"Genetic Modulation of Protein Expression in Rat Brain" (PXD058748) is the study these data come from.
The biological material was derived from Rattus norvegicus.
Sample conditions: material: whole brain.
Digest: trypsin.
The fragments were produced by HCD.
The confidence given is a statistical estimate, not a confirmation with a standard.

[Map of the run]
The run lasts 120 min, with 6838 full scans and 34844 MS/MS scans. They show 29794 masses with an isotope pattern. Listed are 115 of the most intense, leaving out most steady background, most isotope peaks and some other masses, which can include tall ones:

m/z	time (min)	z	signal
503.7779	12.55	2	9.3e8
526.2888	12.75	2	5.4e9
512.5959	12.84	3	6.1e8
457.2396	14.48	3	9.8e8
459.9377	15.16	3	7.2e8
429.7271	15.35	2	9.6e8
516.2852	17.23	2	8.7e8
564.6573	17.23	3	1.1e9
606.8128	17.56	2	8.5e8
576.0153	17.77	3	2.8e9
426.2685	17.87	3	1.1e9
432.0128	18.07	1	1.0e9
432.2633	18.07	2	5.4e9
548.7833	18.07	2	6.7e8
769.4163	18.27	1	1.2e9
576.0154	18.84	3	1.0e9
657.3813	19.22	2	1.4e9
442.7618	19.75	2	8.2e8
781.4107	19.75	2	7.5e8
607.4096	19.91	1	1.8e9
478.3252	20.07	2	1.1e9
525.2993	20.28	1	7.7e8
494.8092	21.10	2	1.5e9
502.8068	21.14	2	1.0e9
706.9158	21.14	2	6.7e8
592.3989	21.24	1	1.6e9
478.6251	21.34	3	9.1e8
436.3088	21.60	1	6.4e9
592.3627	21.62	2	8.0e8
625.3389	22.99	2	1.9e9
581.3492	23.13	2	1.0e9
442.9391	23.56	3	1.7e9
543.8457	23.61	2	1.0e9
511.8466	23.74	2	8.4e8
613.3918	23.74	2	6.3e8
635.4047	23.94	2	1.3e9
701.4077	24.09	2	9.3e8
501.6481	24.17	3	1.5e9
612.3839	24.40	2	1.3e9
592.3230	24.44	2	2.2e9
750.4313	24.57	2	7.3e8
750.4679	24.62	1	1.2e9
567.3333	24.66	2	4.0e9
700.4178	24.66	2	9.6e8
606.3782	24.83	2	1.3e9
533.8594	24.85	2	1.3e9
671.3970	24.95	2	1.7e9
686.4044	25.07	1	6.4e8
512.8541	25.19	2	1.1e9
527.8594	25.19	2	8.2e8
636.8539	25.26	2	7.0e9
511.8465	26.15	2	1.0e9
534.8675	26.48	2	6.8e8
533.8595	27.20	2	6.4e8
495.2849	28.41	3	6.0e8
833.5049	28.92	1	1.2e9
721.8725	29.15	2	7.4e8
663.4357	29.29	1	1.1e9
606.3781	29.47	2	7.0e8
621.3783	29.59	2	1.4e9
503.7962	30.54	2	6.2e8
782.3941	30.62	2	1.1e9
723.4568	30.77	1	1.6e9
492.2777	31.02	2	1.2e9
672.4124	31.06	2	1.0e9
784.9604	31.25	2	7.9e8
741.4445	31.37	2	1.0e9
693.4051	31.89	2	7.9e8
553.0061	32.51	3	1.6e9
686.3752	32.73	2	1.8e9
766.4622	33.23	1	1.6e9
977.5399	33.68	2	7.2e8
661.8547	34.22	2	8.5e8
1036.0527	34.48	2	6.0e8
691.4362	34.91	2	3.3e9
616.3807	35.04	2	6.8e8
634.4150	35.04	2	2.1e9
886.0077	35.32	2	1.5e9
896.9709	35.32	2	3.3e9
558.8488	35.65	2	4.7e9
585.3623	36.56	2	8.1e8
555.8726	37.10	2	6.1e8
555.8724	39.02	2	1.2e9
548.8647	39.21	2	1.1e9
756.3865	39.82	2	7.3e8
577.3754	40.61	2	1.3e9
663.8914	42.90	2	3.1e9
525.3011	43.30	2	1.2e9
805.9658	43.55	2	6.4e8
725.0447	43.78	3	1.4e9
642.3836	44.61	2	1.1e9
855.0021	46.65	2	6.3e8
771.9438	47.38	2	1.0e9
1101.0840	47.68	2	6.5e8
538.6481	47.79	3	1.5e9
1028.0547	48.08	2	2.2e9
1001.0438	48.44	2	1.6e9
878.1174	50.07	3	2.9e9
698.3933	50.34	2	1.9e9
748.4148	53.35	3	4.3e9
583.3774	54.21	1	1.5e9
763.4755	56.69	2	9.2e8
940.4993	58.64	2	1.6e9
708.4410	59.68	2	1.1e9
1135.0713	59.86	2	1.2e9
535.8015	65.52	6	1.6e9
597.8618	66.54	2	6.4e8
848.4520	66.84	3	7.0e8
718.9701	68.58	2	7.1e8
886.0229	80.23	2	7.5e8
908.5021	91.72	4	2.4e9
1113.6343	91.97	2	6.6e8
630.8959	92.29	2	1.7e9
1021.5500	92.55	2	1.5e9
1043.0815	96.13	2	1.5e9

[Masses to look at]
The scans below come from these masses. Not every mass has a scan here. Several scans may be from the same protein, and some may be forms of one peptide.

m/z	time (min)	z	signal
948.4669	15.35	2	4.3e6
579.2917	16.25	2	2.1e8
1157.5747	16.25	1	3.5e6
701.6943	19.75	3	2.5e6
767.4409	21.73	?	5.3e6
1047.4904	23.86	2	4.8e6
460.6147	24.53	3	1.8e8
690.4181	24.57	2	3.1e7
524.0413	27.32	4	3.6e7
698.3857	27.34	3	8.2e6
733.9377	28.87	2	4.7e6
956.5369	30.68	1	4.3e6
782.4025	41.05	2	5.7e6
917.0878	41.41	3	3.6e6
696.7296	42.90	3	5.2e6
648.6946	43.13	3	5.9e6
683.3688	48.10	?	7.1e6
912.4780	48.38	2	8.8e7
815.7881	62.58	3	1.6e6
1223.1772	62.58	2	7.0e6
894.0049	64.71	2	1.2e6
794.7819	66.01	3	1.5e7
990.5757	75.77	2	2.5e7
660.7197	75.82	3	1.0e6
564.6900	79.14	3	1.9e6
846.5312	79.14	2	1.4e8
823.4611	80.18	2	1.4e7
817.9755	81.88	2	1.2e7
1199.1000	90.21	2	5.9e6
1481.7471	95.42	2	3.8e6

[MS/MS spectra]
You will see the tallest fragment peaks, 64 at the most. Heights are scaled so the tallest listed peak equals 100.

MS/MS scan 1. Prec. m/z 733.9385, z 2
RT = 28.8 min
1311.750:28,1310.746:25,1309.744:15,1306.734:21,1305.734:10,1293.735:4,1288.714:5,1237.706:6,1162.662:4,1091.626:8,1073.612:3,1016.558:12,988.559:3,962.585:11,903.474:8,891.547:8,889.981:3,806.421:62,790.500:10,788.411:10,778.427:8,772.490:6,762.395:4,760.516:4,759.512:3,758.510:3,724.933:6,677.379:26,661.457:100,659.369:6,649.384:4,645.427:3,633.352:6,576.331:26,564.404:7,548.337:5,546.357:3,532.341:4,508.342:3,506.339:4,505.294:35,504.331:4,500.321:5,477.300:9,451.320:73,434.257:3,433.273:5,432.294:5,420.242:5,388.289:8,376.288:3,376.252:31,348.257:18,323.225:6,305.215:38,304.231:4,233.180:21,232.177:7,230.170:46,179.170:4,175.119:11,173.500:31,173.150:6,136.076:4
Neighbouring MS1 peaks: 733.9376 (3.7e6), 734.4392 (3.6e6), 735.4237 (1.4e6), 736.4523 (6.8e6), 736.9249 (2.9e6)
Explained peaks:
- y1 +K[+304.2071], 451.320
- y2 +L, 564.404
- y3 +P, 661.457
- y4 +E, 790.500
- y5 +T, 891.547
- y6 +A, 962.585
- y7 +E, 1091.626
- b1 +[+304.2071]-A, 376.252
- b2 +E, 505.294
- b3 +A, 576.331
- b4 +T, 677.379
- b5 +E, 806.421
- b6 +P, 903.474
- b7 +L, 1016.558
- y4-H2O, 772.490
- y7-H2O, 1073.612
- b4-H2O, 659.369
- b5-H2O, 788.411
- a1, 348.257
- a2, 477.300
- a3, 548.337
- a4, 649.384
- a5, 778.427
- a7, 988.559
- parent-H2O^2+, 724.933
- intact tag, 305.215
Candidates:
  [+304.2071]-AEATEPLK[+304.2071], very strong, 99%

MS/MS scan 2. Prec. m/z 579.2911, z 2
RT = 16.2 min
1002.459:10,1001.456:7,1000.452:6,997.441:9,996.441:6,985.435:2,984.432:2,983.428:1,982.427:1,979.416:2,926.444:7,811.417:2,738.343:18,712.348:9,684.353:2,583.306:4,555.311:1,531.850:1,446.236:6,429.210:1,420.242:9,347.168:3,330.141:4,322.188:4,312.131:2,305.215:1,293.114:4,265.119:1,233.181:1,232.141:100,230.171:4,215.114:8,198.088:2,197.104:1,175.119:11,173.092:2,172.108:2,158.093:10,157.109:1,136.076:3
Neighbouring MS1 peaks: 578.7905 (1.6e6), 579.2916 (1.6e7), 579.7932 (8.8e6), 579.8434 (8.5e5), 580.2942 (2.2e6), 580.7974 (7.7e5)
Explained peaks:
- y1 +R, 175.119
- y2 +G, 232.141
- y3 +D, 347.168
- y4 +V, 446.236
- y6 +YE, 738.343
- b1 +[+304.2071]-D, 420.242
- b2 +Y, 583.306
- b3 +E, 712.348
- b4 +V, 811.417
- b5 +D, 926.444
- y1-H2O, 157.109
- y1-NH3, 158.093
- y2-NH3, 215.114
- y3-NH3, 330.141
- y4-NH3, 429.210
- a2, 555.311
- a3, 684.353
- internal YE-CO, 265.119
- internal YE, 293.114
- Imm-Y, 136.076
- intact tag, 305.215
Candidates:
  [+304.2071]-DYEVDGR, very strong, 99%

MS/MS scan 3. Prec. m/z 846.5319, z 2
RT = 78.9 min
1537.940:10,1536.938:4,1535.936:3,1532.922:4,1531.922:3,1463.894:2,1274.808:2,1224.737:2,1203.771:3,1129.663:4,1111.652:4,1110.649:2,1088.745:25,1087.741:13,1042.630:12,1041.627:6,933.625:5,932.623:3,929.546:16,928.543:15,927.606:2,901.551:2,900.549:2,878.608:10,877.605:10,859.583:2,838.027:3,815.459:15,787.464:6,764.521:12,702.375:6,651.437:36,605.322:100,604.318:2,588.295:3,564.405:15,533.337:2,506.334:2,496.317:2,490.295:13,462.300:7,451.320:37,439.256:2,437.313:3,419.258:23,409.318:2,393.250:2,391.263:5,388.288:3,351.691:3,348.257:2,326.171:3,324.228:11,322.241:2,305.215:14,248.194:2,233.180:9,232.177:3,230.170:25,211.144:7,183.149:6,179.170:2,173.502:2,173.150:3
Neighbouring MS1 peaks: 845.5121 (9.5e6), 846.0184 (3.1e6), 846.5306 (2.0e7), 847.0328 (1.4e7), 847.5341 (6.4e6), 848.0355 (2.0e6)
Explained peaks:
- y1 +K[+304.2071], 451.320
- y2 +L, 564.405
- y3 +S, 651.437
- y4 +I, 764.521
- y5 +L, 877.605
- y7 +PI, 1087.741
- b1 +[+304.2071]-N, 419.258
- b2 +A, 490.295
- b3 +D, 605.322
- b4 +P, 702.375
- b5 +I, 815.459
- b6 +L, 928.543
- b7 +I, 1041.627
- b3-NH3, 588.295
- b8-H2O, 1110.649
- a1, 391.263
- a2, 462.300
- a5, 787.464
- a6, 900.549
- internal PI-CO, 183.149
- internal PI, 211.144
- internal PIL, 324.228
- internal DPI, 326.171
- internal PILI, 437.313
- internal DPIL, 439.256
- intact tag, 305.215
- y5 isotope, 878.608
- a6 isotope, 901.551
- b6 isotope, 929.546
Candidates:
  [+304.2071]-NADPILISLK[+304.2071], very strong, 99%

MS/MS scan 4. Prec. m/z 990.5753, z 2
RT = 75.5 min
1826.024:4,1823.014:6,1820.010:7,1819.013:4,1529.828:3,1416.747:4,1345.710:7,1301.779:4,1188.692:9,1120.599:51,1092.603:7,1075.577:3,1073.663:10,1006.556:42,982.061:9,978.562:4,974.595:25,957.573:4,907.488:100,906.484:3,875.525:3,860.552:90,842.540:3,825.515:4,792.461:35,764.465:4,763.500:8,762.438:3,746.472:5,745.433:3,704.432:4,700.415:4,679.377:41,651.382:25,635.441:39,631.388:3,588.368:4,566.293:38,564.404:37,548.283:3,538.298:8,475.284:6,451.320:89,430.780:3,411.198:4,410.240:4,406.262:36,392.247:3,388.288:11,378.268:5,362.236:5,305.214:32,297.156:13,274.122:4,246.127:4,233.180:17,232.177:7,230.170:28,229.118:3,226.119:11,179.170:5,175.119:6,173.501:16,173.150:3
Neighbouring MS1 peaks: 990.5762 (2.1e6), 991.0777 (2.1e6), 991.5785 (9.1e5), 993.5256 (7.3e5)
Explained peaks:
- y1 +K[+304.2071], 451.320
- y2 +L, 564.404
- y3 +A, 635.441
- y4 +Q, 763.500
- y5 +P, 860.552
- y6 +N, 974.595
- y7 +V, 1073.663
- y8 +D, 1188.692
- y9 +L, 1301.779
- b1 +[+304.2071]-T, 406.262
- b2 +C[+57.0215], 566.293
- b3 +I, 679.377
- b4 +L, 792.461
- b5 +D, 907.488
- b6 +V, 1006.556
- b7 +N, 1120.599
- b9 +PQ, 1345.710
- b10 +A, 1416.747
- b11 +L, 1529.828
- y4-NH3, 746.472
- y6-NH3, 957.573
- b2-H2O, 548.283
- a1, 378.268
- a2, 538.298
- a4, 764.465
- a6, 978.562
- a7, 1092.603
- parent-NH3^2+, 982.061
- internal PQ, 226.119
- internal LD, 229.118
- internal C[+57.0215]I-CO, 246.127
- internal C[+57.0215]I, 274.122
- internal PQA, 297.156
- internal PQAL, 410.240
- internal NPQA, 411.198
- intact tag, 305.214
Candidates:
  [+304.2071]-TC[+57.0215]ILDVNPQALK[+304.2071], very strong, 99%

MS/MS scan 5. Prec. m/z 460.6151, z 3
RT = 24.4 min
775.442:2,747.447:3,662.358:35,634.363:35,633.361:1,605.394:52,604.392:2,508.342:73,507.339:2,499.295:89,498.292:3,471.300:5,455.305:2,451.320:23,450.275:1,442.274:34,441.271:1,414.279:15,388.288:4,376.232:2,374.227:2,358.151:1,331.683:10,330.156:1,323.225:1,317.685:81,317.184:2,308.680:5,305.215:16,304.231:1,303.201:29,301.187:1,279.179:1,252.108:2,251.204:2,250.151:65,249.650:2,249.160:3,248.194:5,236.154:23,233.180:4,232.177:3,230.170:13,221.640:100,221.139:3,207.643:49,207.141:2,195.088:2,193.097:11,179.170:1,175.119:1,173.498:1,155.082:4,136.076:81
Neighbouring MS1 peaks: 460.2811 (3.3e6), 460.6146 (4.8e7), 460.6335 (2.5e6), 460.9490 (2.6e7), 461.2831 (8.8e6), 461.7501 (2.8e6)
Explained peaks:
- y1 +K[+304.2071], 451.320
- y2 +G, 508.342
- y3 +P, 605.394
- y3^2+, 303.201
- y5^2+ +YI, 441.271
- b1 +[+304.2071]-H, 442.274
- b1^2+, 221.640
- b2 +G, 499.295
- b2^2+, 250.151
- b3 +Y, 662.358
- b3^2+, 331.683
- b4 +I, 775.442
- a1, 414.279
- a2, 471.300
- a3, 634.363
- a4, 747.447
- internal PG, 155.082
- Imm-Y, 136.076
- intact tag, 305.215
Candidates:
  [+304.2071]-HGYIPGK[+304.2071], very strong, 98%

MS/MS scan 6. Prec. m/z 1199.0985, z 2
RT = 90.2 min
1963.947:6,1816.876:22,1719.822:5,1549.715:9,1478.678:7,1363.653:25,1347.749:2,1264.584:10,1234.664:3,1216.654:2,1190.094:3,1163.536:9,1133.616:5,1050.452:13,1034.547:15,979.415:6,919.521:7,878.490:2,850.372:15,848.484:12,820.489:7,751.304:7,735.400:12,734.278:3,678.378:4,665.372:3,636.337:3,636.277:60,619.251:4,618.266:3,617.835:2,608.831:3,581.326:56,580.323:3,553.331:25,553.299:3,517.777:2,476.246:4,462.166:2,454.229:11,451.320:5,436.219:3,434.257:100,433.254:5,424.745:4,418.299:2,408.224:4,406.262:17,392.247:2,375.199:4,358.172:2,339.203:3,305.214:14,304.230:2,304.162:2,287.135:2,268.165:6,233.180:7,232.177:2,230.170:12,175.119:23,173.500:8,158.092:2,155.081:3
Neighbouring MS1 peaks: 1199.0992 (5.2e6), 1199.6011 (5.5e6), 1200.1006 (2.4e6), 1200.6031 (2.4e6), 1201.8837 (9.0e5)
Explained peaks:
- y1 +R, 175.119
- y2 +E, 304.162
- y3 +A, 375.199
- y4 +T, 476.246
- y5 +C[+57.0215], 636.277
- y6 +D, 751.304
- y7 +V, 850.372
- y8 +E, 979.415
- y9 +A, 1050.452
- y10 +I, 1163.536
- y11 +T, 1264.584
- y12 +V, 1363.653
- y13 +D, 1478.678
- y14 +A, 1549.715
- y16 +GL, 1719.822
- y17 +P, 1816.876
- y18 +F, 1963.947
- b1 +[+304.2071]-E, 434.257
- b2 +F, 581.326
- b3 +P, 678.378
- b4 +G, 735.400
- b5 +L, 848.484
- b6 +A, 919.521
- b7 +D, 1034.547
- b8 +V, 1133.616
- b9 +T, 1234.664
- b10 +I, 1347.749
- y1-NH3, 158.092
- y2-NH3, 287.135
- y3-NH3, 358.172
- y5-H2O, 618.266
- y5-NH3, 619.251
- y6-NH3, 734.278
- b9-H2O, 1216.654
- a1, 406.262
- a2, 553.331
- a5, 820.489
- parent-H2O^2+, 1190.094
- internal PG, 155.081
- internal PGL, 268.165
- internal PGLA, 339.203
- internal PGLAD, 454.229
- internal C[+57.0215]TAE, 462.166
- internal PGLADV, 553.299
- intact tag, 305.214
Candidates:
  [+304.2071]-EFPGLADVTIAEVDC[+57.0215]TAER, very strong, 99%

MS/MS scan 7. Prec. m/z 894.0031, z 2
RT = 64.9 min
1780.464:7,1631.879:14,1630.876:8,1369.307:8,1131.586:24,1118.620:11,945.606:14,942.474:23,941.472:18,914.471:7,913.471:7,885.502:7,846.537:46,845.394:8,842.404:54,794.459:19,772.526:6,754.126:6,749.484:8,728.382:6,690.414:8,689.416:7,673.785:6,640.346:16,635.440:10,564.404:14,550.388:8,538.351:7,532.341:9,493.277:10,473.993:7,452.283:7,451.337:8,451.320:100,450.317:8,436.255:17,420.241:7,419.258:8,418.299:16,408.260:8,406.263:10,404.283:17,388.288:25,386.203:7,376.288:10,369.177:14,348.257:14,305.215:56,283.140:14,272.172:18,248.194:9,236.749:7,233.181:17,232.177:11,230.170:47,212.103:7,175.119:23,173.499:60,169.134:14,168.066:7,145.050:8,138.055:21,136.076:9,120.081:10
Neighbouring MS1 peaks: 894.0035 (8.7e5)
Explained peaks:
- y1 +K[+304.2071], 451.320
- y2 +I, 564.404
- y3 +A, 635.440
- y4 +N, 749.484
- y5 +P, 846.537
- y6 +V, 945.606
- b1 +[+304.2071]-M, 436.255
- b2 +G, 493.277
- b3 +F, 640.346
- b5 +SD, 842.404
- b6 +V, 941.472
- a1, 408.260
- a6, 913.471
- internal PNA, 283.140
- Imm-F, 120.081
- intact tag, 305.215
- a6 isotope, 914.471
Candidates:
  [+304.2071]-MGFSDVPNAIK[+304.2071], very strong, 99%

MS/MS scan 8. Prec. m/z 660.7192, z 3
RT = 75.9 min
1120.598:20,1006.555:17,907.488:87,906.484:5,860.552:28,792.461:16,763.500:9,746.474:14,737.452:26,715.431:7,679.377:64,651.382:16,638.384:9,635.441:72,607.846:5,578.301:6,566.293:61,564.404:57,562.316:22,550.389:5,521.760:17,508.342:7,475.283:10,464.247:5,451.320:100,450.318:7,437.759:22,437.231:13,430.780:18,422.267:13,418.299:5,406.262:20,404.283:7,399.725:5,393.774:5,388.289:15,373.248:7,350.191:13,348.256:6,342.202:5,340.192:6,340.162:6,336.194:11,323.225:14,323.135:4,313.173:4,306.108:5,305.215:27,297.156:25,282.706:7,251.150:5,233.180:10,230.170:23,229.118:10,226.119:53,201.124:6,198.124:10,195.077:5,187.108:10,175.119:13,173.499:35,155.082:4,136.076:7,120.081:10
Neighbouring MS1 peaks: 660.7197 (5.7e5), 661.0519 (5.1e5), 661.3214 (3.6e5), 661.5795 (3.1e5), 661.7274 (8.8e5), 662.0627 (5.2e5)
The same neutral mass as scan 4, at another charge and at about the same time. The peaks in common include that scan's b5, b6, b7, y1, y2, y3, y4 and y5.
Explained peaks:
- y1 +K[+304.2071], 451.320
- y2 +L, 564.404
- y2^2+, 282.706
- y3 +A, 635.441
- y4 +Q, 763.500
- y5 +P, 860.552
- y5^2+, 430.780
- b1 +[+304.2071]-T, 406.262
- b2 +C[+57.0215], 566.293
- b3 +I, 679.377
- b4 +L, 792.461
- b5 +D, 907.488
- b6 +V, 1006.555
- b7 +N, 1120.598
- y4-NH3, 746.474
- y5-NH3^2+, 422.267
- internal PQ-CO, 198.124
- internal LD-CO, 201.124
- internal PQ, 226.119
- internal LD, 229.118
- internal PQA, 297.156
- internal NPQ, 340.162
- internal ILD, 342.202
- intact tag, 305.215
Candidates:
  [+304.2071]-TC[+57.0215]ILDVNPQALK[+304.2071], very strong, 99%

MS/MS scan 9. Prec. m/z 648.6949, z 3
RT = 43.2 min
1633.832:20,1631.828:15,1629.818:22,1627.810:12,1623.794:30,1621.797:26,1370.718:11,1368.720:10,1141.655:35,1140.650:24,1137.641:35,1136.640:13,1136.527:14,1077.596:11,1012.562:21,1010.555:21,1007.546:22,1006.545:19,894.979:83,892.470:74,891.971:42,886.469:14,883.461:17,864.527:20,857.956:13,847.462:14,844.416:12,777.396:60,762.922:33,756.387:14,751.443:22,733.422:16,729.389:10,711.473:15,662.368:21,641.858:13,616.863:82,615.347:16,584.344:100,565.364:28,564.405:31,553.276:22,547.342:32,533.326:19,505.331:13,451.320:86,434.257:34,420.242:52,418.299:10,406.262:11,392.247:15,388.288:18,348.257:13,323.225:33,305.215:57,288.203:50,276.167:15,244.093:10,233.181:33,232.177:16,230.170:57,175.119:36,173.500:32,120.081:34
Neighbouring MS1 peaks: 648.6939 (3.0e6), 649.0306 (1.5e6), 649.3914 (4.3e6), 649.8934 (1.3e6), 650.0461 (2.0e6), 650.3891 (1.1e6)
Explained peaks:
- y1 +K[+304.2071], 451.320
- y2 +L, 564.405
- y3 +F, 711.473
- y7^2+, 584.344
- y8^2+ +D, 641.858
- y10^2+ +LE, 762.922
- b1 +[+304.2071]-D, 420.242
- b2 +L, 533.326
- b3 +E, 662.368
- b4 +D, 777.396
- b7^2+ +GRD, 553.276
- a1, 392.247
- a2, 505.331
- Imm-F, 120.081
- intact tag, 305.215
Candidates:
  [+304.2071]-DLEDGRDQFLK[+304.2071], very strong, 99%

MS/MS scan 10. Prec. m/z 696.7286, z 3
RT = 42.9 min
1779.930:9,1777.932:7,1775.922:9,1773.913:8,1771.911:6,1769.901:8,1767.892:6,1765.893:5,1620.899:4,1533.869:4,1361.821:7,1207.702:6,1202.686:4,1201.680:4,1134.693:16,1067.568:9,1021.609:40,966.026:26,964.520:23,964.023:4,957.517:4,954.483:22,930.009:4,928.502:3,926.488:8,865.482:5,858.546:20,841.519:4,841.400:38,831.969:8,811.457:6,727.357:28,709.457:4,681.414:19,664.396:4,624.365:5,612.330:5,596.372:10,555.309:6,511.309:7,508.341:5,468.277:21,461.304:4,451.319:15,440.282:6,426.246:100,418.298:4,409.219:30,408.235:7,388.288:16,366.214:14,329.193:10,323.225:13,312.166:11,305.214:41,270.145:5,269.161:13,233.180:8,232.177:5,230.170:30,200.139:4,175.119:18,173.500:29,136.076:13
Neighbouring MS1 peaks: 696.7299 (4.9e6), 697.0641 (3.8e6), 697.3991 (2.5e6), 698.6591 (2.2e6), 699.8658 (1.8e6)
Explained peaks:
- y1 +R, 175.119
- y3 +PG, 329.193
- y4 +P, 426.246
- y5 +K[+304.2071], 858.546
- y6 +Y, 1021.609
- y6^2+, 511.309
- y7 +I, 1134.693
- y9 +NL, 1361.821
- y9^2+, 681.414
- y11 +GD, 1533.869
- y12 +S, 1620.899
- b1 +[+304.2071]-Y, 468.277
- b2 +S, 555.309
- b3 +G, 612.330
- b4 +D, 727.357
- b5 +N, 841.400
- b6 +L, 954.483
- b7 +I, 1067.568
- b9^2+ +YK[+304.2071], 831.969
- y3-NH3, 312.166
- y4-H2O, 408.235
- y4-NH3, 409.219
- y5-NH3, 841.519
- a1, 440.282
- a6, 926.488
- internal YK[+304.2071], 596.372
- internal IYK[+304.2071], 709.457
- Imm-Y, 136.076
- intact tag, 305.214
Candidates:
  [+304.2071]-YSGDNLIYK[+304.2071]PPGR, very strong, 99%

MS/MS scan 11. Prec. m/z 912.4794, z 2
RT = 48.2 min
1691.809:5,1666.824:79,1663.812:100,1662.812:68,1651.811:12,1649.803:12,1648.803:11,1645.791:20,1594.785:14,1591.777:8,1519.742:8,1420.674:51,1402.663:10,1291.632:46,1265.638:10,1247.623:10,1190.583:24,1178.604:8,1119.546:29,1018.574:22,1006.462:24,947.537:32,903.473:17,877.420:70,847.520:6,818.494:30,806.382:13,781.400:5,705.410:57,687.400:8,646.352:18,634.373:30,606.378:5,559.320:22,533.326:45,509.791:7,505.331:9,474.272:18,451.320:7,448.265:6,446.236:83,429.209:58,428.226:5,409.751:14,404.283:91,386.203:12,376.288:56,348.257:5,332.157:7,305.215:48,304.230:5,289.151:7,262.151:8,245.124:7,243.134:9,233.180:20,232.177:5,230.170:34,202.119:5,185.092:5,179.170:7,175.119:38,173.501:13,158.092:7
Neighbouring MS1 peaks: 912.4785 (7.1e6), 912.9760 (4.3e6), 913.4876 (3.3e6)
Explained peaks:
- y1 +R, 175.119
- y2 +S, 262.151
- y4 +PS, 446.236
- y5 +L, 559.320
- y6 +S, 646.352
- y7 +C[+57.0215], 806.382
- y8 +A, 877.420
- y9 +E, 1006.462
- y10 +L, 1119.546
- y11 +A, 1190.583
- y12 +T, 1291.632
- y13 +E, 1420.674
- b1 +[+304.2071]-V, 404.283
- b2 +E, 533.326
- b3 +T, 634.373
- b4 +A, 705.410
- b5 +L, 818.494
- b6 +E, 947.537
- b7 +A, 1018.574
- b8 +C[+57.0215], 1178.604
- b9 +S, 1265.638
- y1-NH3, 158.092
- y2-NH3, 245.124
- y3-NH3, 332.157
- y4-H2O, 428.226
- y4-NH3, 429.209
- y13-H2O, 1402.663
- b4-H2O, 687.400
- b9-H2O, 1247.623
- a1, 376.288
- a2, 505.331
- a3, 606.378
- parent-H2O^2+, 903.473
- internal PS, 185.092
- internal LE, 243.134
- intact tag, 305.215
Candidates:
  [+304.2071]-VETALEAC[+57.0215]SLPSSR, very strong, 99%

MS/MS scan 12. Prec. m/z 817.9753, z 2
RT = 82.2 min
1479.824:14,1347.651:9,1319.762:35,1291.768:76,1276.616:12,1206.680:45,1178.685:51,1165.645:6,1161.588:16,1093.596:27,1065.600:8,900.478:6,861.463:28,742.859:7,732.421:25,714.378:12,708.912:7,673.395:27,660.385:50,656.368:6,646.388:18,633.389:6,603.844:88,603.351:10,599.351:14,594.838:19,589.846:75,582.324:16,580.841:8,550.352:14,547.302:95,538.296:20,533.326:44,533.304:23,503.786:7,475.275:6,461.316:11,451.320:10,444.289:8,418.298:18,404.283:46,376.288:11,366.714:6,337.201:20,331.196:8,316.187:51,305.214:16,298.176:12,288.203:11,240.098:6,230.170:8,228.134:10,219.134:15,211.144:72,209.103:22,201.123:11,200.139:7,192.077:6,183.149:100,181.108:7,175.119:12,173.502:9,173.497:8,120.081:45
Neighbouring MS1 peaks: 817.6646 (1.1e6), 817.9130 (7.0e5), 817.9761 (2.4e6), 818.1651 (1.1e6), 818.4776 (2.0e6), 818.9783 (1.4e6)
Explained peaks:
- y2 +LS, 219.134
- y3 +P, 316.187
- b1 +[+304.2071]-R, 461.316
- b3 +PD, 673.395
- b6^2+ +LYG, 503.786
- b7 +S, 1093.596
- b7^2+, 547.302
- b8 +L, 1206.680
- b8^2+, 603.844
- b9 +L, 1319.762
- b9^2+, 660.385
- b10^2+ +P, 708.912
- y2-H2O, 201.123
- y3-H2O, 298.176
- b3-NH3, 656.368
- b7-H2O^2+, 538.296
- b8-H2O^2+, 594.838
- a7, 1065.600
- a8, 1178.685
- a9, 1291.768
- intact tag, 305.214
Candidates:
  [+304.2071]-RPDLYGSLLPLS, very strong, 99%

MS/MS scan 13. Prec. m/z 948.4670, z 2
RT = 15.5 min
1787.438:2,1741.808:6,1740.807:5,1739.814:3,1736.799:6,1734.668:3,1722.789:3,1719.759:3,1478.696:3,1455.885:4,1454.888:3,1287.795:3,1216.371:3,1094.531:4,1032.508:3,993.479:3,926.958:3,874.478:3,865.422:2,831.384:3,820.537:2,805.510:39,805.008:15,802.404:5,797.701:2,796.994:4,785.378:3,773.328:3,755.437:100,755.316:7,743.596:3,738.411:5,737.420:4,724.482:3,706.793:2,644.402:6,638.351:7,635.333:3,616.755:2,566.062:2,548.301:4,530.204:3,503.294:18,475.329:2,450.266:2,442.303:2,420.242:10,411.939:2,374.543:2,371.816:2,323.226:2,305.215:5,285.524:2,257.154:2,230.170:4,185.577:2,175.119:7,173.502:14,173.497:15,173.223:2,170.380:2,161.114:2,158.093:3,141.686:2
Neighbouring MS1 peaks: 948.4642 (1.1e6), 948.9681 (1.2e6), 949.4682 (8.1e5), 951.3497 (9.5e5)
Explained peaks:
- y1 +R, 175.119
- y4 +LSQ, 503.294
- y7 +PSD, 802.404
- b1 +[+304.2071]-D, 420.242
- b2 +Q, 548.301
- b3 +S, 635.333
- b5 +TE, 865.422
- b6 +Q, 993.479
- b7 +T, 1094.531
- y1-NH3, 158.093
- y7-NH3, 785.378
- intact tag, 305.215
Candidates:
  [+304.2071]-DQSTEQTPSDLSQR, very strong, 99%

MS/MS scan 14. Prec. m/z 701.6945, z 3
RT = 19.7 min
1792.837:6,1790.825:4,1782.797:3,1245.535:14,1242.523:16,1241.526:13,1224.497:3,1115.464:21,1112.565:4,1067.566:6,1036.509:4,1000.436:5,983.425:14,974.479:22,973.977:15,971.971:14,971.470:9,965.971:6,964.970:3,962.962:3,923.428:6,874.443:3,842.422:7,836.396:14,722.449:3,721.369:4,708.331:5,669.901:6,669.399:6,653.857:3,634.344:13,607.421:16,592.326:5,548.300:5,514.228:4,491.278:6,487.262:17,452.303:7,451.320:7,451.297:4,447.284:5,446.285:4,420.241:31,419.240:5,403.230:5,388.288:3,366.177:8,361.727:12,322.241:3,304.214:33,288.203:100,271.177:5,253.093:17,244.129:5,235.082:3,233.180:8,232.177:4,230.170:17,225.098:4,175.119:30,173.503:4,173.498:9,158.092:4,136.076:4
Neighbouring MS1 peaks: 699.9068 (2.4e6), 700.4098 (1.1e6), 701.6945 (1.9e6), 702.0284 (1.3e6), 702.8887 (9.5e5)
Explained peaks:
- y1 +R, 175.119
- y2 +K[+304.2071], 607.421
- y2^2+, 304.214
- y3 +D, 722.449
- y3^2+, 361.727
- y4^2+ +D, 419.240
- y6 +TE, 1067.566
- y8^2+ +SI, 634.344
- y12^2+, 842.422
- b1 +[+304.2071]-D, 420.241
- b2 +A, 491.278
- b3 +T, 592.326
- b4 +E, 721.369
- b5 +D, 836.396
- b6 +S, 923.428
- b7 +I, 1036.509
- y1-NH3, 158.092
Candidates:
  [+304.2071]-DATEDSITEDDK[+304.2071]R, very strong, 99%

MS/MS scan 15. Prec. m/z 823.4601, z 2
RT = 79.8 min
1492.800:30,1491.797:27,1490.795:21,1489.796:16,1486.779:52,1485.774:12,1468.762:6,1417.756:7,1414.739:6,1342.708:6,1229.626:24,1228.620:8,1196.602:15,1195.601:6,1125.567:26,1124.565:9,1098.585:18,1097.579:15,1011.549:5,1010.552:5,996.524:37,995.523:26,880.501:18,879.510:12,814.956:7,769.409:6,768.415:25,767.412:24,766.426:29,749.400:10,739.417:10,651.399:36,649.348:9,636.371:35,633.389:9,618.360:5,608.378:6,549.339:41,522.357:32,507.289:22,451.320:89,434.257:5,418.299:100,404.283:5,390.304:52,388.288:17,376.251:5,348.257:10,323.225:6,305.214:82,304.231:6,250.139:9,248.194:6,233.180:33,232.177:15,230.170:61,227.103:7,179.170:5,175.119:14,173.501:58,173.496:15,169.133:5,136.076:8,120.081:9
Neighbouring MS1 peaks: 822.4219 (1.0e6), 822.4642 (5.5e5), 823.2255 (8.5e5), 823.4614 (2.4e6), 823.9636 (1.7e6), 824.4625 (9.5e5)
Explained peaks:
- y1 +K[+304.2071], 451.320
- y2 +A, 522.357
- y3 +E, 651.399
- y4 +D, 766.426
- y5 +I, 879.510
- y6 +M, 1010.552
- y7 +S, 1097.579
- y8 +M, 1228.620
- b1 +[+304.2071]-I, 418.299
- b2 +M, 549.339
- b3 +S, 636.371
- b4 +M, 767.412
- b5 +I, 880.501
- b6 +D, 995.523
- b7 +E, 1124.565
- b8 +A, 1195.601
- y3-H2O, 633.389
- b3-H2O, 618.360
- b4-H2O, 749.400
- a1, 390.304
- a3, 608.378
- a4, 739.417
- parent-NH3^2+, 814.956
- intact tag, 305.214
- y6 isotope, 1011.549
- y7 isotope, 1098.585
Candidates:
  [+304.2071]-IMSMIDEAK[+304.2071], very strong, 99%

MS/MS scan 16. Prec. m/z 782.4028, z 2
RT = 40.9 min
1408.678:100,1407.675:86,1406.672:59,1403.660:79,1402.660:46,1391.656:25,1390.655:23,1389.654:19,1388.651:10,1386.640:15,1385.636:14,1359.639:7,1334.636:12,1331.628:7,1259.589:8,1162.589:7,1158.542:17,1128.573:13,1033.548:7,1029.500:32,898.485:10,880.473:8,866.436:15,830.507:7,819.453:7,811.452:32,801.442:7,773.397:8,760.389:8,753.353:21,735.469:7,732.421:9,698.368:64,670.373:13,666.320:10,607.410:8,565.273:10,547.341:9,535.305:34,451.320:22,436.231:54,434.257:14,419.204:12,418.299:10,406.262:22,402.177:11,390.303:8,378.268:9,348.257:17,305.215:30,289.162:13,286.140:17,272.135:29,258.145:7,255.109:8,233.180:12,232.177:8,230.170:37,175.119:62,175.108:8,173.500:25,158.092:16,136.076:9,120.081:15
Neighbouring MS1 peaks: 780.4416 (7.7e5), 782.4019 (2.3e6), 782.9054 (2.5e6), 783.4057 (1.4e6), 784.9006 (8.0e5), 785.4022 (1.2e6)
Explained peaks:
- y1 +R, 175.119
- y2 +N, 289.162
- y3 +F, 436.231
- y4 +E, 565.273
- y5 +T, 666.320
- y6 +S, 753.353
- y7 +I, 866.436
- y8 +Y, 1029.500
- y9 +E, 1158.542
- b1 +[+304.2071]-T, 406.262
- b2 +E, 535.305
- b3 +Y, 698.368
- b4 +I, 811.452
- b5 +S, 898.485
- b7 +TE, 1128.573
- y1-NH3, 158.092
- y2-NH3, 272.135
- y3-NH3, 419.204
- b5-H2O, 880.473
- a1, 378.268
- a3, 670.373
- parent-H2O^2+, 773.397
- Imm-F, 120.081
- Imm-Y, 136.076
- intact tag, 305.215
Candidates:
  [+304.2071]-TEYISTEFNR, very strong, 99%

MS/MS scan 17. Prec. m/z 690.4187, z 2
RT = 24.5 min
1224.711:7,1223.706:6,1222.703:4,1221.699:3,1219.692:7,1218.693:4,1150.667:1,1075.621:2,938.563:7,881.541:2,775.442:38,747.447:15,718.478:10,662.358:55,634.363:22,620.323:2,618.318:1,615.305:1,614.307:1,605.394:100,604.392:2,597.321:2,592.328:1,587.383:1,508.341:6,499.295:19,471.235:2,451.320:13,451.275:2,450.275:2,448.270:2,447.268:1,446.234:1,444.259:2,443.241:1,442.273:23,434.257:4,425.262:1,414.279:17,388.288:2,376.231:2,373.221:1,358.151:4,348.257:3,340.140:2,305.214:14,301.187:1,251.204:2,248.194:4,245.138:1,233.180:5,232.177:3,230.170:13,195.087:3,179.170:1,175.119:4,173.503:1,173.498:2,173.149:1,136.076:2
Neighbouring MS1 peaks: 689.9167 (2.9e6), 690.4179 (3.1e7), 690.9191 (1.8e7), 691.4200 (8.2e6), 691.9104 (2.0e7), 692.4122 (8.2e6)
The same neutral mass as scan 5, in a different charge state and at about the same time. Shared peaks include that scan's b1, b2, b3, b4, y1, y2 and y3.
Explained peaks:
- y1 +K[+304.2071], 451.320
- y2 +G, 508.341
- y3 +P, 605.394
- y4 +I, 718.478
- y5 +Y, 881.541
- y6 +G, 938.563
- b1 +[+304.2071]-H, 442.273
- b2 +G, 499.295
- b3 +Y, 662.358
- b4 +I, 775.442
- y3-H2O, 587.383
- a1, 414.279
- a3, 634.363
- a4, 747.447
- Imm-Y, 136.076
- intact tag, 305.214
Candidates:
  [+304.2071]-HGYIPGK[+304.2071], very strong, 99%

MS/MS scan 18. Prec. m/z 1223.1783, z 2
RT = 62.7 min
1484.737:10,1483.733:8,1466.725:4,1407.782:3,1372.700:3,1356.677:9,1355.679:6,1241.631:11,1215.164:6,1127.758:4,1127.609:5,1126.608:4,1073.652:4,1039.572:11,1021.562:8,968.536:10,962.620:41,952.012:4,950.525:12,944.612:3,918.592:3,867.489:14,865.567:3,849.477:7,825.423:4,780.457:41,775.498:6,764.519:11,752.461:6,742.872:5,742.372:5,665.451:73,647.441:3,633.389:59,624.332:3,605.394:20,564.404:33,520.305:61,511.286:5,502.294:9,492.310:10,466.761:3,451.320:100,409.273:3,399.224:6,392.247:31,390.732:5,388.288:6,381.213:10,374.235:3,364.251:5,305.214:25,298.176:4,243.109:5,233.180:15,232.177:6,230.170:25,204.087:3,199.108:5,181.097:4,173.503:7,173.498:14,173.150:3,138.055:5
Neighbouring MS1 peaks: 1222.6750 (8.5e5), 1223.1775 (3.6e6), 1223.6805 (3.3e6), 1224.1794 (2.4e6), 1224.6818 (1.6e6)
Explained peaks:
- y1 +K[+304.2071], 451.320
- y2 +I, 564.404
- y3 +T, 665.451
- y4 +V, 764.519
- y5 +T, 865.567
- y6 +P, 962.620
- b1 +[+304.2071]-S, 392.247
- b2 +Q, 520.305
- b3 +I, 633.389
- b4 +F, 780.457
- b5 +S, 867.489
- b6 +T, 968.536
- b7 +A, 1039.572
- b8 +S, 1126.608
- b9 +D, 1241.631
- b10 +N, 1355.679
- b11 +Q, 1483.733
- y3-H2O, 647.441
- y6-H2O, 944.612
- y7-NH3, 1073.652
- b2-H2O, 502.294
- b5-H2O, 849.477
- b6-H2O, 950.525
- b7-H2O, 1021.562
- a1, 364.251
- a2, 492.310
- a3, 605.394
- a4, 752.461
- internal PT-H2O, 181.097
- internal PT, 199.108
- internal NQ, 243.109
- internal PTV, 298.176
- internal PTVT, 399.224
- intact tag, 305.214
- b8 isotope, 1127.609
- b10 isotope, 1356.677
- b11 isotope, 1484.737
Candidates:
  [+304.2071]-SQIFSTASDNQPTVTIK[+304.2071], very strong, 99%

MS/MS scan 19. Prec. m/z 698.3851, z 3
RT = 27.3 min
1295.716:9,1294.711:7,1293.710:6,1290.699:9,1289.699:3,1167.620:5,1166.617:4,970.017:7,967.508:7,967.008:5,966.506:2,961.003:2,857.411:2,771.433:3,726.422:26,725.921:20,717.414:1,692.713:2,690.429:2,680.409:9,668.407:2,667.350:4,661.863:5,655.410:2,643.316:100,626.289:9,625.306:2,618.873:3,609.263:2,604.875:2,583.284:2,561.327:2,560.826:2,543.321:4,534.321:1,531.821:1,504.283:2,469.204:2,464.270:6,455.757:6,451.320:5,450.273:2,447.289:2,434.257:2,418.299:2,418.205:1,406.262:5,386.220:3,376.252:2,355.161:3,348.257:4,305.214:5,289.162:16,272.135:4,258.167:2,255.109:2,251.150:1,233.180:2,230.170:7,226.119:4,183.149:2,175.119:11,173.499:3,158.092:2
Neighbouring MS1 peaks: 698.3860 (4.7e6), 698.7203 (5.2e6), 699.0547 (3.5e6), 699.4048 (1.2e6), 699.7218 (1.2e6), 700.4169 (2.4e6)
Explained peaks:
- y1 +R, 175.119
- y2 +N, 289.162
- y3 +E, 418.205
- y5 +PQ, 643.316
- y7 +VD, 857.411
- y10 +PLV, 1166.617
- y11^2+ +R, 661.863
- b1 +[+304.2071]-T, 406.262
- b2 +H, 543.321
- b4 +LD, 771.433
- b4^2+, 386.220
- b5^2+ +R, 464.270
- b8^2+ +PLV, 618.873
- b9^2+ +V, 668.407
- b10^2+ +D, 725.921
- y1-NH3, 158.092
- y2-NH3, 272.135
- y5-H2O, 625.306
- y5-NH3, 626.289
- b5-NH3^2+, 455.757
- b6-NH3^2+, 504.283
- b7-NH3^2+, 560.826
- b10-NH3^2+, 717.414
- parent-NH3^3+, 692.713
- internal PQ, 226.119
- internal HL, 251.150
- internal PQE, 355.161
- internal PQEN, 469.204
- intact tag, 305.214
- b7-NH3^2+ isotope, 561.327
- b10^2+ isotope, 726.422
- y10 isotope, 1167.620
Candidates:
  [+304.2071]-THLDRPLVVDPQENR, very strong, 99%

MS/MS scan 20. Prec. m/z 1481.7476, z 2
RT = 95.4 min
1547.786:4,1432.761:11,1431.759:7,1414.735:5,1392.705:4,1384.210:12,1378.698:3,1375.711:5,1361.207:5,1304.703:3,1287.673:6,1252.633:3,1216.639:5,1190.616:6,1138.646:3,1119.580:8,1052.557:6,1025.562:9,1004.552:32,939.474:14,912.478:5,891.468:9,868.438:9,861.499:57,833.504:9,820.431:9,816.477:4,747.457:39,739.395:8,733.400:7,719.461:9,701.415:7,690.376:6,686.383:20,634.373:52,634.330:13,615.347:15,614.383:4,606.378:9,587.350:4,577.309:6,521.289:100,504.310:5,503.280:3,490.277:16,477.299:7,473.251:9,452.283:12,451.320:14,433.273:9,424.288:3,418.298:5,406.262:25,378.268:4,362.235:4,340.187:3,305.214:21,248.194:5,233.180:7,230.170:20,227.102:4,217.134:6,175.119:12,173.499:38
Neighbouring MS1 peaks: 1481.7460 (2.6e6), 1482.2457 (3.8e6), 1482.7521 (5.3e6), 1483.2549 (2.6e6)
Explained peaks:
- y1 +R, 175.119
- y4 +PFA, 490.277
- y5 +S, 577.309
- y6 +G, 634.330
- y7 +V, 733.400
- y8 +S, 820.431
- y9 +A, 891.468
- y10 +I, 1004.552
- y11 +D, 1119.580
- y12 +A, 1190.616
- y14 +QL, 1431.759
- b1 +[+304.2071]-T, 406.262
- b2 +D, 521.289
- b3 +L, 634.373
- b4 +L, 747.457
- b5 +N, 861.499
- b8 +PEE, 1216.639
- b9 +A, 1287.673
- y4-NH3, 473.251
- y14-NH3, 1414.735
- b2-H2O, 503.280
- a1, 378.268
- a3, 606.378
- a4, 719.461
- a5, 833.504
- internal PE, 227.102
- intact tag, 305.214
- y14 isotope, 1432.761
Candidates:
  [+304.2071]-TDLLNPEEAEDQLADIASVGSPFAR, very strong, 99%

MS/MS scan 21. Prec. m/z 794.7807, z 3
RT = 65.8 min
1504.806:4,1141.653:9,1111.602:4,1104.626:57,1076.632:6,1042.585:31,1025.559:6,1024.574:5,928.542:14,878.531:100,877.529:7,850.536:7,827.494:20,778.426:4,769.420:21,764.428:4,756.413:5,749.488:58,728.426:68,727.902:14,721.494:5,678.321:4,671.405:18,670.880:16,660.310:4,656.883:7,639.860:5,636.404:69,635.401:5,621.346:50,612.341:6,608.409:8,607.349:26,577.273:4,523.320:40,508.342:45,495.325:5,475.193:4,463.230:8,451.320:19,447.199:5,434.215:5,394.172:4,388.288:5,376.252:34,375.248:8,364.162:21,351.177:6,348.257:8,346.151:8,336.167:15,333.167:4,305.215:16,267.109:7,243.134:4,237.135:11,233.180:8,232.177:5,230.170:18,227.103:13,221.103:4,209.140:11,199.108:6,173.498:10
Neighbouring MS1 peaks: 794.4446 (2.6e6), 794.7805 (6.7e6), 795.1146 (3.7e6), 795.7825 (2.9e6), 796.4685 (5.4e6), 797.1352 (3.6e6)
Explained peaks:
- y1 +K[+304.2071], 451.320
- y2 +G, 508.342
- y3 +Y, 671.405
- y4 +G, 728.426
- y5 +V, 827.494
- y6 +T, 928.542
- y7 +N, 1042.585
- y8 +V, 1141.653
- y9^2+ +H, 639.860
- y11 +PE, 1504.806
- b1 +[+304.2071]-A, 376.252
- b2 +F, 523.320
- b3 +L, 636.404
- b4 +I, 749.488
- b5 +E, 878.531
- b7 +PE, 1104.626
- b8^2+ +H, 621.346
- b9^2+ +V, 670.880
- b10^2+ +N, 727.902
- b11^2+ +T, 778.426
- y7-H2O, 1024.574
- y7-NH3, 1025.559
- b8-H2O^2+, 612.341
- b11-H2O^2+, 769.420
- a1, 348.257
- a2, 495.325
- a3, 608.409
- a4, 721.494
- a5, 850.536
- a7, 1076.632
- internal EP-CO, 199.108
- internal HV-CO, 209.140
- internal EP, 227.103
- internal HV, 237.135
- internal IE, 243.134
- internal EH, 267.109
- internal PEH-H2O, 346.151
- internal HVN, 351.177
- internal PEH, 364.162
- internal PEHV, 463.230
- internal PEHVN, 577.273
- internal PEHVNT, 678.321
- intact tag, 305.215
Candidates:
  [+304.2071]-AFLIEPEHVNTVGYGK[+304.2071], very strong, 99%

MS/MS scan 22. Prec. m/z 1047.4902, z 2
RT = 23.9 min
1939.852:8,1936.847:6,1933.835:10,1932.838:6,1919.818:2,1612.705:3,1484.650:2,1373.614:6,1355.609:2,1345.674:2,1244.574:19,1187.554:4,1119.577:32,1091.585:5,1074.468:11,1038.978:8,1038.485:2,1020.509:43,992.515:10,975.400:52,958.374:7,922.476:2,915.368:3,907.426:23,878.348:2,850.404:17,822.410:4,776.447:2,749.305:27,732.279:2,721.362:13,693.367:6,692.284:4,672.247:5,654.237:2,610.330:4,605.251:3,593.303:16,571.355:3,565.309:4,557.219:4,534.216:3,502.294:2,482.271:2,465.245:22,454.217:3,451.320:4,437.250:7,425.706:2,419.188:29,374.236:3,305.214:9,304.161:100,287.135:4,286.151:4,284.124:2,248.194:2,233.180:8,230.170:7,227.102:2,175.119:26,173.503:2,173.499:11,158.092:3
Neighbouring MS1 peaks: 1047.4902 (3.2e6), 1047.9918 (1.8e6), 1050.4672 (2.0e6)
Explained peaks:
- y1 +R, 175.119
- y2 +E, 304.161
- y3 +D, 419.188
- y4 +D, 534.216
- y5 +A, 605.251
- y6 +S, 692.284
- y7 +G, 749.305
- y8 +E, 878.348
- y9 +P, 975.400
- y10 +V, 1074.468
- y11 +L, 1187.554
- y12 +G, 1244.574
- y13 +E, 1373.614
- b1 +[+304.2071]-C[+57.0215], 465.245
- b2 +Q, 593.303
- b3 +Q, 721.362
- b4 +E, 850.404
- b5 +G, 907.426
- b6 +L, 1020.509
- b7 +V, 1119.577
- b9 +PE, 1345.674
- y1-NH3, 158.092
- y2-H2O, 286.151
- y2-NH3, 287.135
- y7-NH3, 732.279
- y9-NH3, 958.374
- y13-H2O, 1355.609
- y14-NH3, 1484.650
- y15-NH3, 1612.705
- a1, 437.250
- a2, 565.309
- a3, 693.367
- a4, 822.410
- a6, 992.515
- a7, 1091.585
- parent-H2O^2+, 1038.485
- parent-NH3^2+, 1038.978
- internal PE, 227.102
- internal PEG, 284.124
- internal PEGSAD, 557.219
- intact tag, 305.214
Candidates:
  [+304.2071]-C[+57.0215]QQEGLVPEGSADDER, very strong, 99%

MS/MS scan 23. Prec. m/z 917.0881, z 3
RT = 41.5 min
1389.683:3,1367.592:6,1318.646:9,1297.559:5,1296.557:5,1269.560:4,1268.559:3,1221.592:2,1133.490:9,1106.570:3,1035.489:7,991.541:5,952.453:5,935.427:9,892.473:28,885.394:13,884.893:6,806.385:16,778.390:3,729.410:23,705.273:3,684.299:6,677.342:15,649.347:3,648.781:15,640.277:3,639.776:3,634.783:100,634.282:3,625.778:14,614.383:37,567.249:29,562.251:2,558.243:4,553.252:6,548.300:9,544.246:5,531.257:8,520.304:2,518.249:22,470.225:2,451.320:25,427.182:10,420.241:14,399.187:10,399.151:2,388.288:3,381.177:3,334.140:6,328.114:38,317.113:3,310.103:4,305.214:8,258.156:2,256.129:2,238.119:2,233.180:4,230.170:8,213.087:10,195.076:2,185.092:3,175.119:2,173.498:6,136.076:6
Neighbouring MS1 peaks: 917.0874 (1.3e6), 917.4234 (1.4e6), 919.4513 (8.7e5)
Explained peaks:
- y1 +K[+304.2071], 451.320
- y2 +Y, 614.383
- y3 +D, 729.410
- y4 +Y, 892.473
- y5 +V, 991.541
- y6 +D, 1106.570
- y7 +D, 1221.592
- y8 +P, 1318.646
- y9 +A, 1389.683
- b1 +[+304.2071]-D, 420.241
- b2 +Q, 548.300
- b3 +E, 677.342
- b4 +E, 806.385
- b5 +E, 935.427
- b7-CH4SO, 1133.490
- b8-CH4SO, 1296.557
- b9-CH4SO, 1367.592
- a2, 520.304
- a3, 649.347
- a4, 778.390
- internal PDD, 328.114
- internal APDD, 399.151
- internal PDDV, 427.182
- internal PDDVYD, 705.273
- Imm-Y, 136.076
- intact tag, 305.214
- b8-CH4SO isotope, 1297.559
Candidates:
  [+304.2071]-DQEEEM[+15.9949]DYAPDDVYDYK[+304.2071], strong, 90%

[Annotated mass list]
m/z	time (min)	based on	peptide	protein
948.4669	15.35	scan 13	[+304.2071]-DQSTEQTPSDLSQR	Vcpip1
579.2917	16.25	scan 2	[+304.2071]-DYEVDGR	Dlg2 (or a close relative)
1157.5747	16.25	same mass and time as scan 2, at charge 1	[+304.2071]-DYEVDGR	Dlg2 (or a close relative)
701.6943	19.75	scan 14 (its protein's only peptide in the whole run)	[+304.2071]-DATEDSITEDDK[+304.2071]R	Overexpressed in colon carcinoma 1 protein homolog (P0CD96) (rests on one peptide)
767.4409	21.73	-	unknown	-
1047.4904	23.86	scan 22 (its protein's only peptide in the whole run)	[+304.2071]-C[+57.0215]QQEGLVPEGSADDER	Fbxo2 (rests on one peptide)
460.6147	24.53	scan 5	[+304.2071]-HGYIPGK[+304.2071]	Coro1c
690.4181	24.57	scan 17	[+304.2071]-HGYIPGK[+304.2071]	Coro1c
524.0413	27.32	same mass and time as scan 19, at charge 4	[+304.2071]-THLDRPLVVDPQENR	Cacna1a
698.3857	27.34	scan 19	[+304.2071]-THLDRPLVVDPQENR	Cacna1a
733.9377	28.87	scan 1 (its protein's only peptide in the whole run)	[+304.2071]-AEATEPLK[+304.2071]	Taf6 (rests on one peptide)
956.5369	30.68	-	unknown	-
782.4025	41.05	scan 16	[+304.2071]-TEYISTEFNR	Paf1
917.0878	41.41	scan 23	[+304.2071]-DQEEEM[+15.9949]DYAPDDVYDYK[+304.2071]	Paf1
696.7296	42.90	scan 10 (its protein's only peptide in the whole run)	[+304.2071]-YSGDNLIYK[+304.2071]PPGR	Erp44 (rests on one peptide)
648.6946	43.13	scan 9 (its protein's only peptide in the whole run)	[+304.2071]-DLEDGRDQFLK[+304.2071]	Kcnk4 (rests on one peptide)
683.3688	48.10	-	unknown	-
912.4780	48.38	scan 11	[+304.2071]-VETALEAC[+57.0215]SLPSSR	Plcb1
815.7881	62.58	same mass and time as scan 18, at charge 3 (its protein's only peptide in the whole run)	[+304.2071]-SQIFSTASDNQPTVTIK[+304.2071]	Hspa5 (rests on one peptide)
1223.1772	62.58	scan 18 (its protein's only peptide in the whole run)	[+304.2071]-SQIFSTASDNQPTVTIK[+304.2071]	Hspa5 (rests on one peptide)
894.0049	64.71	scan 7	[+304.2071]-MGFSDVPNAIK[+304.2071]	Unc13c
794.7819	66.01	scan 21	[+304.2071]-AFLIEPEHVNTVGYGK[+304.2071]	Vcpip1
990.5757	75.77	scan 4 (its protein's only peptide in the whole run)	[+304.2071]-TC[+57.0215]ILDVNPQALK[+304.2071]	Pals2 (rests on one peptide)
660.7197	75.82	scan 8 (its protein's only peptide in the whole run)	[+304.2071]-TC[+57.0215]ILDVNPQALK[+304.2071]	Pals2 (rests on one peptide)
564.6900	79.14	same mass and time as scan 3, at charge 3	[+304.2071]-NADPILISLK[+304.2071]	Coro1c
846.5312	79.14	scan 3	[+304.2071]-NADPILISLK[+304.2071]	Coro1c
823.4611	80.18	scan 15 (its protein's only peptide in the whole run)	[+304.2071]-IMSMIDEAK[+304.2071]	Apoa1 (rests on one peptide)
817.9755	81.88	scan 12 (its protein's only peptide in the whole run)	[+304.2071]-RPDLYGSLLPLS	Nit1 (rests on one peptide)
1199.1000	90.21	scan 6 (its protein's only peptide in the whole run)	[+304.2071]-EFPGLADVTIAEVDC[+57.0215]TAER	Txndc5 (rests on one peptide)
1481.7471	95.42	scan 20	[+304.2071]-TDLLNPEEAEDQLADIASVGSPFAR	Cacna1a

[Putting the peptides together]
- Scans 3, 5 and 17: 2 peptides of Coronin (Coro1c, A6J220). These scans cover residues 382-398 of its 474 residues.
- Scans 13 and 21: 2 peptides of Deubiquitinating protein VCPIP1 (Vcpip1, Q8CF97). These scans cover residues 166-181 and 1125-1138 of its 1221 residues.
- Scans 16 and 23: 2 peptides of RNA polymerase II-associated factor 1 homolog (Paf1, Q4V886). These scans cover residues 134-143 and 274-290 of its 535 residues.
- Scans 19 and 20: 2 peptides of Voltage-dependent P/Q-type calcium channel subunit alpha-1A (Cacna1a, P54282). These scans cover residues 433-457 and 818-832 of its 2212 residues.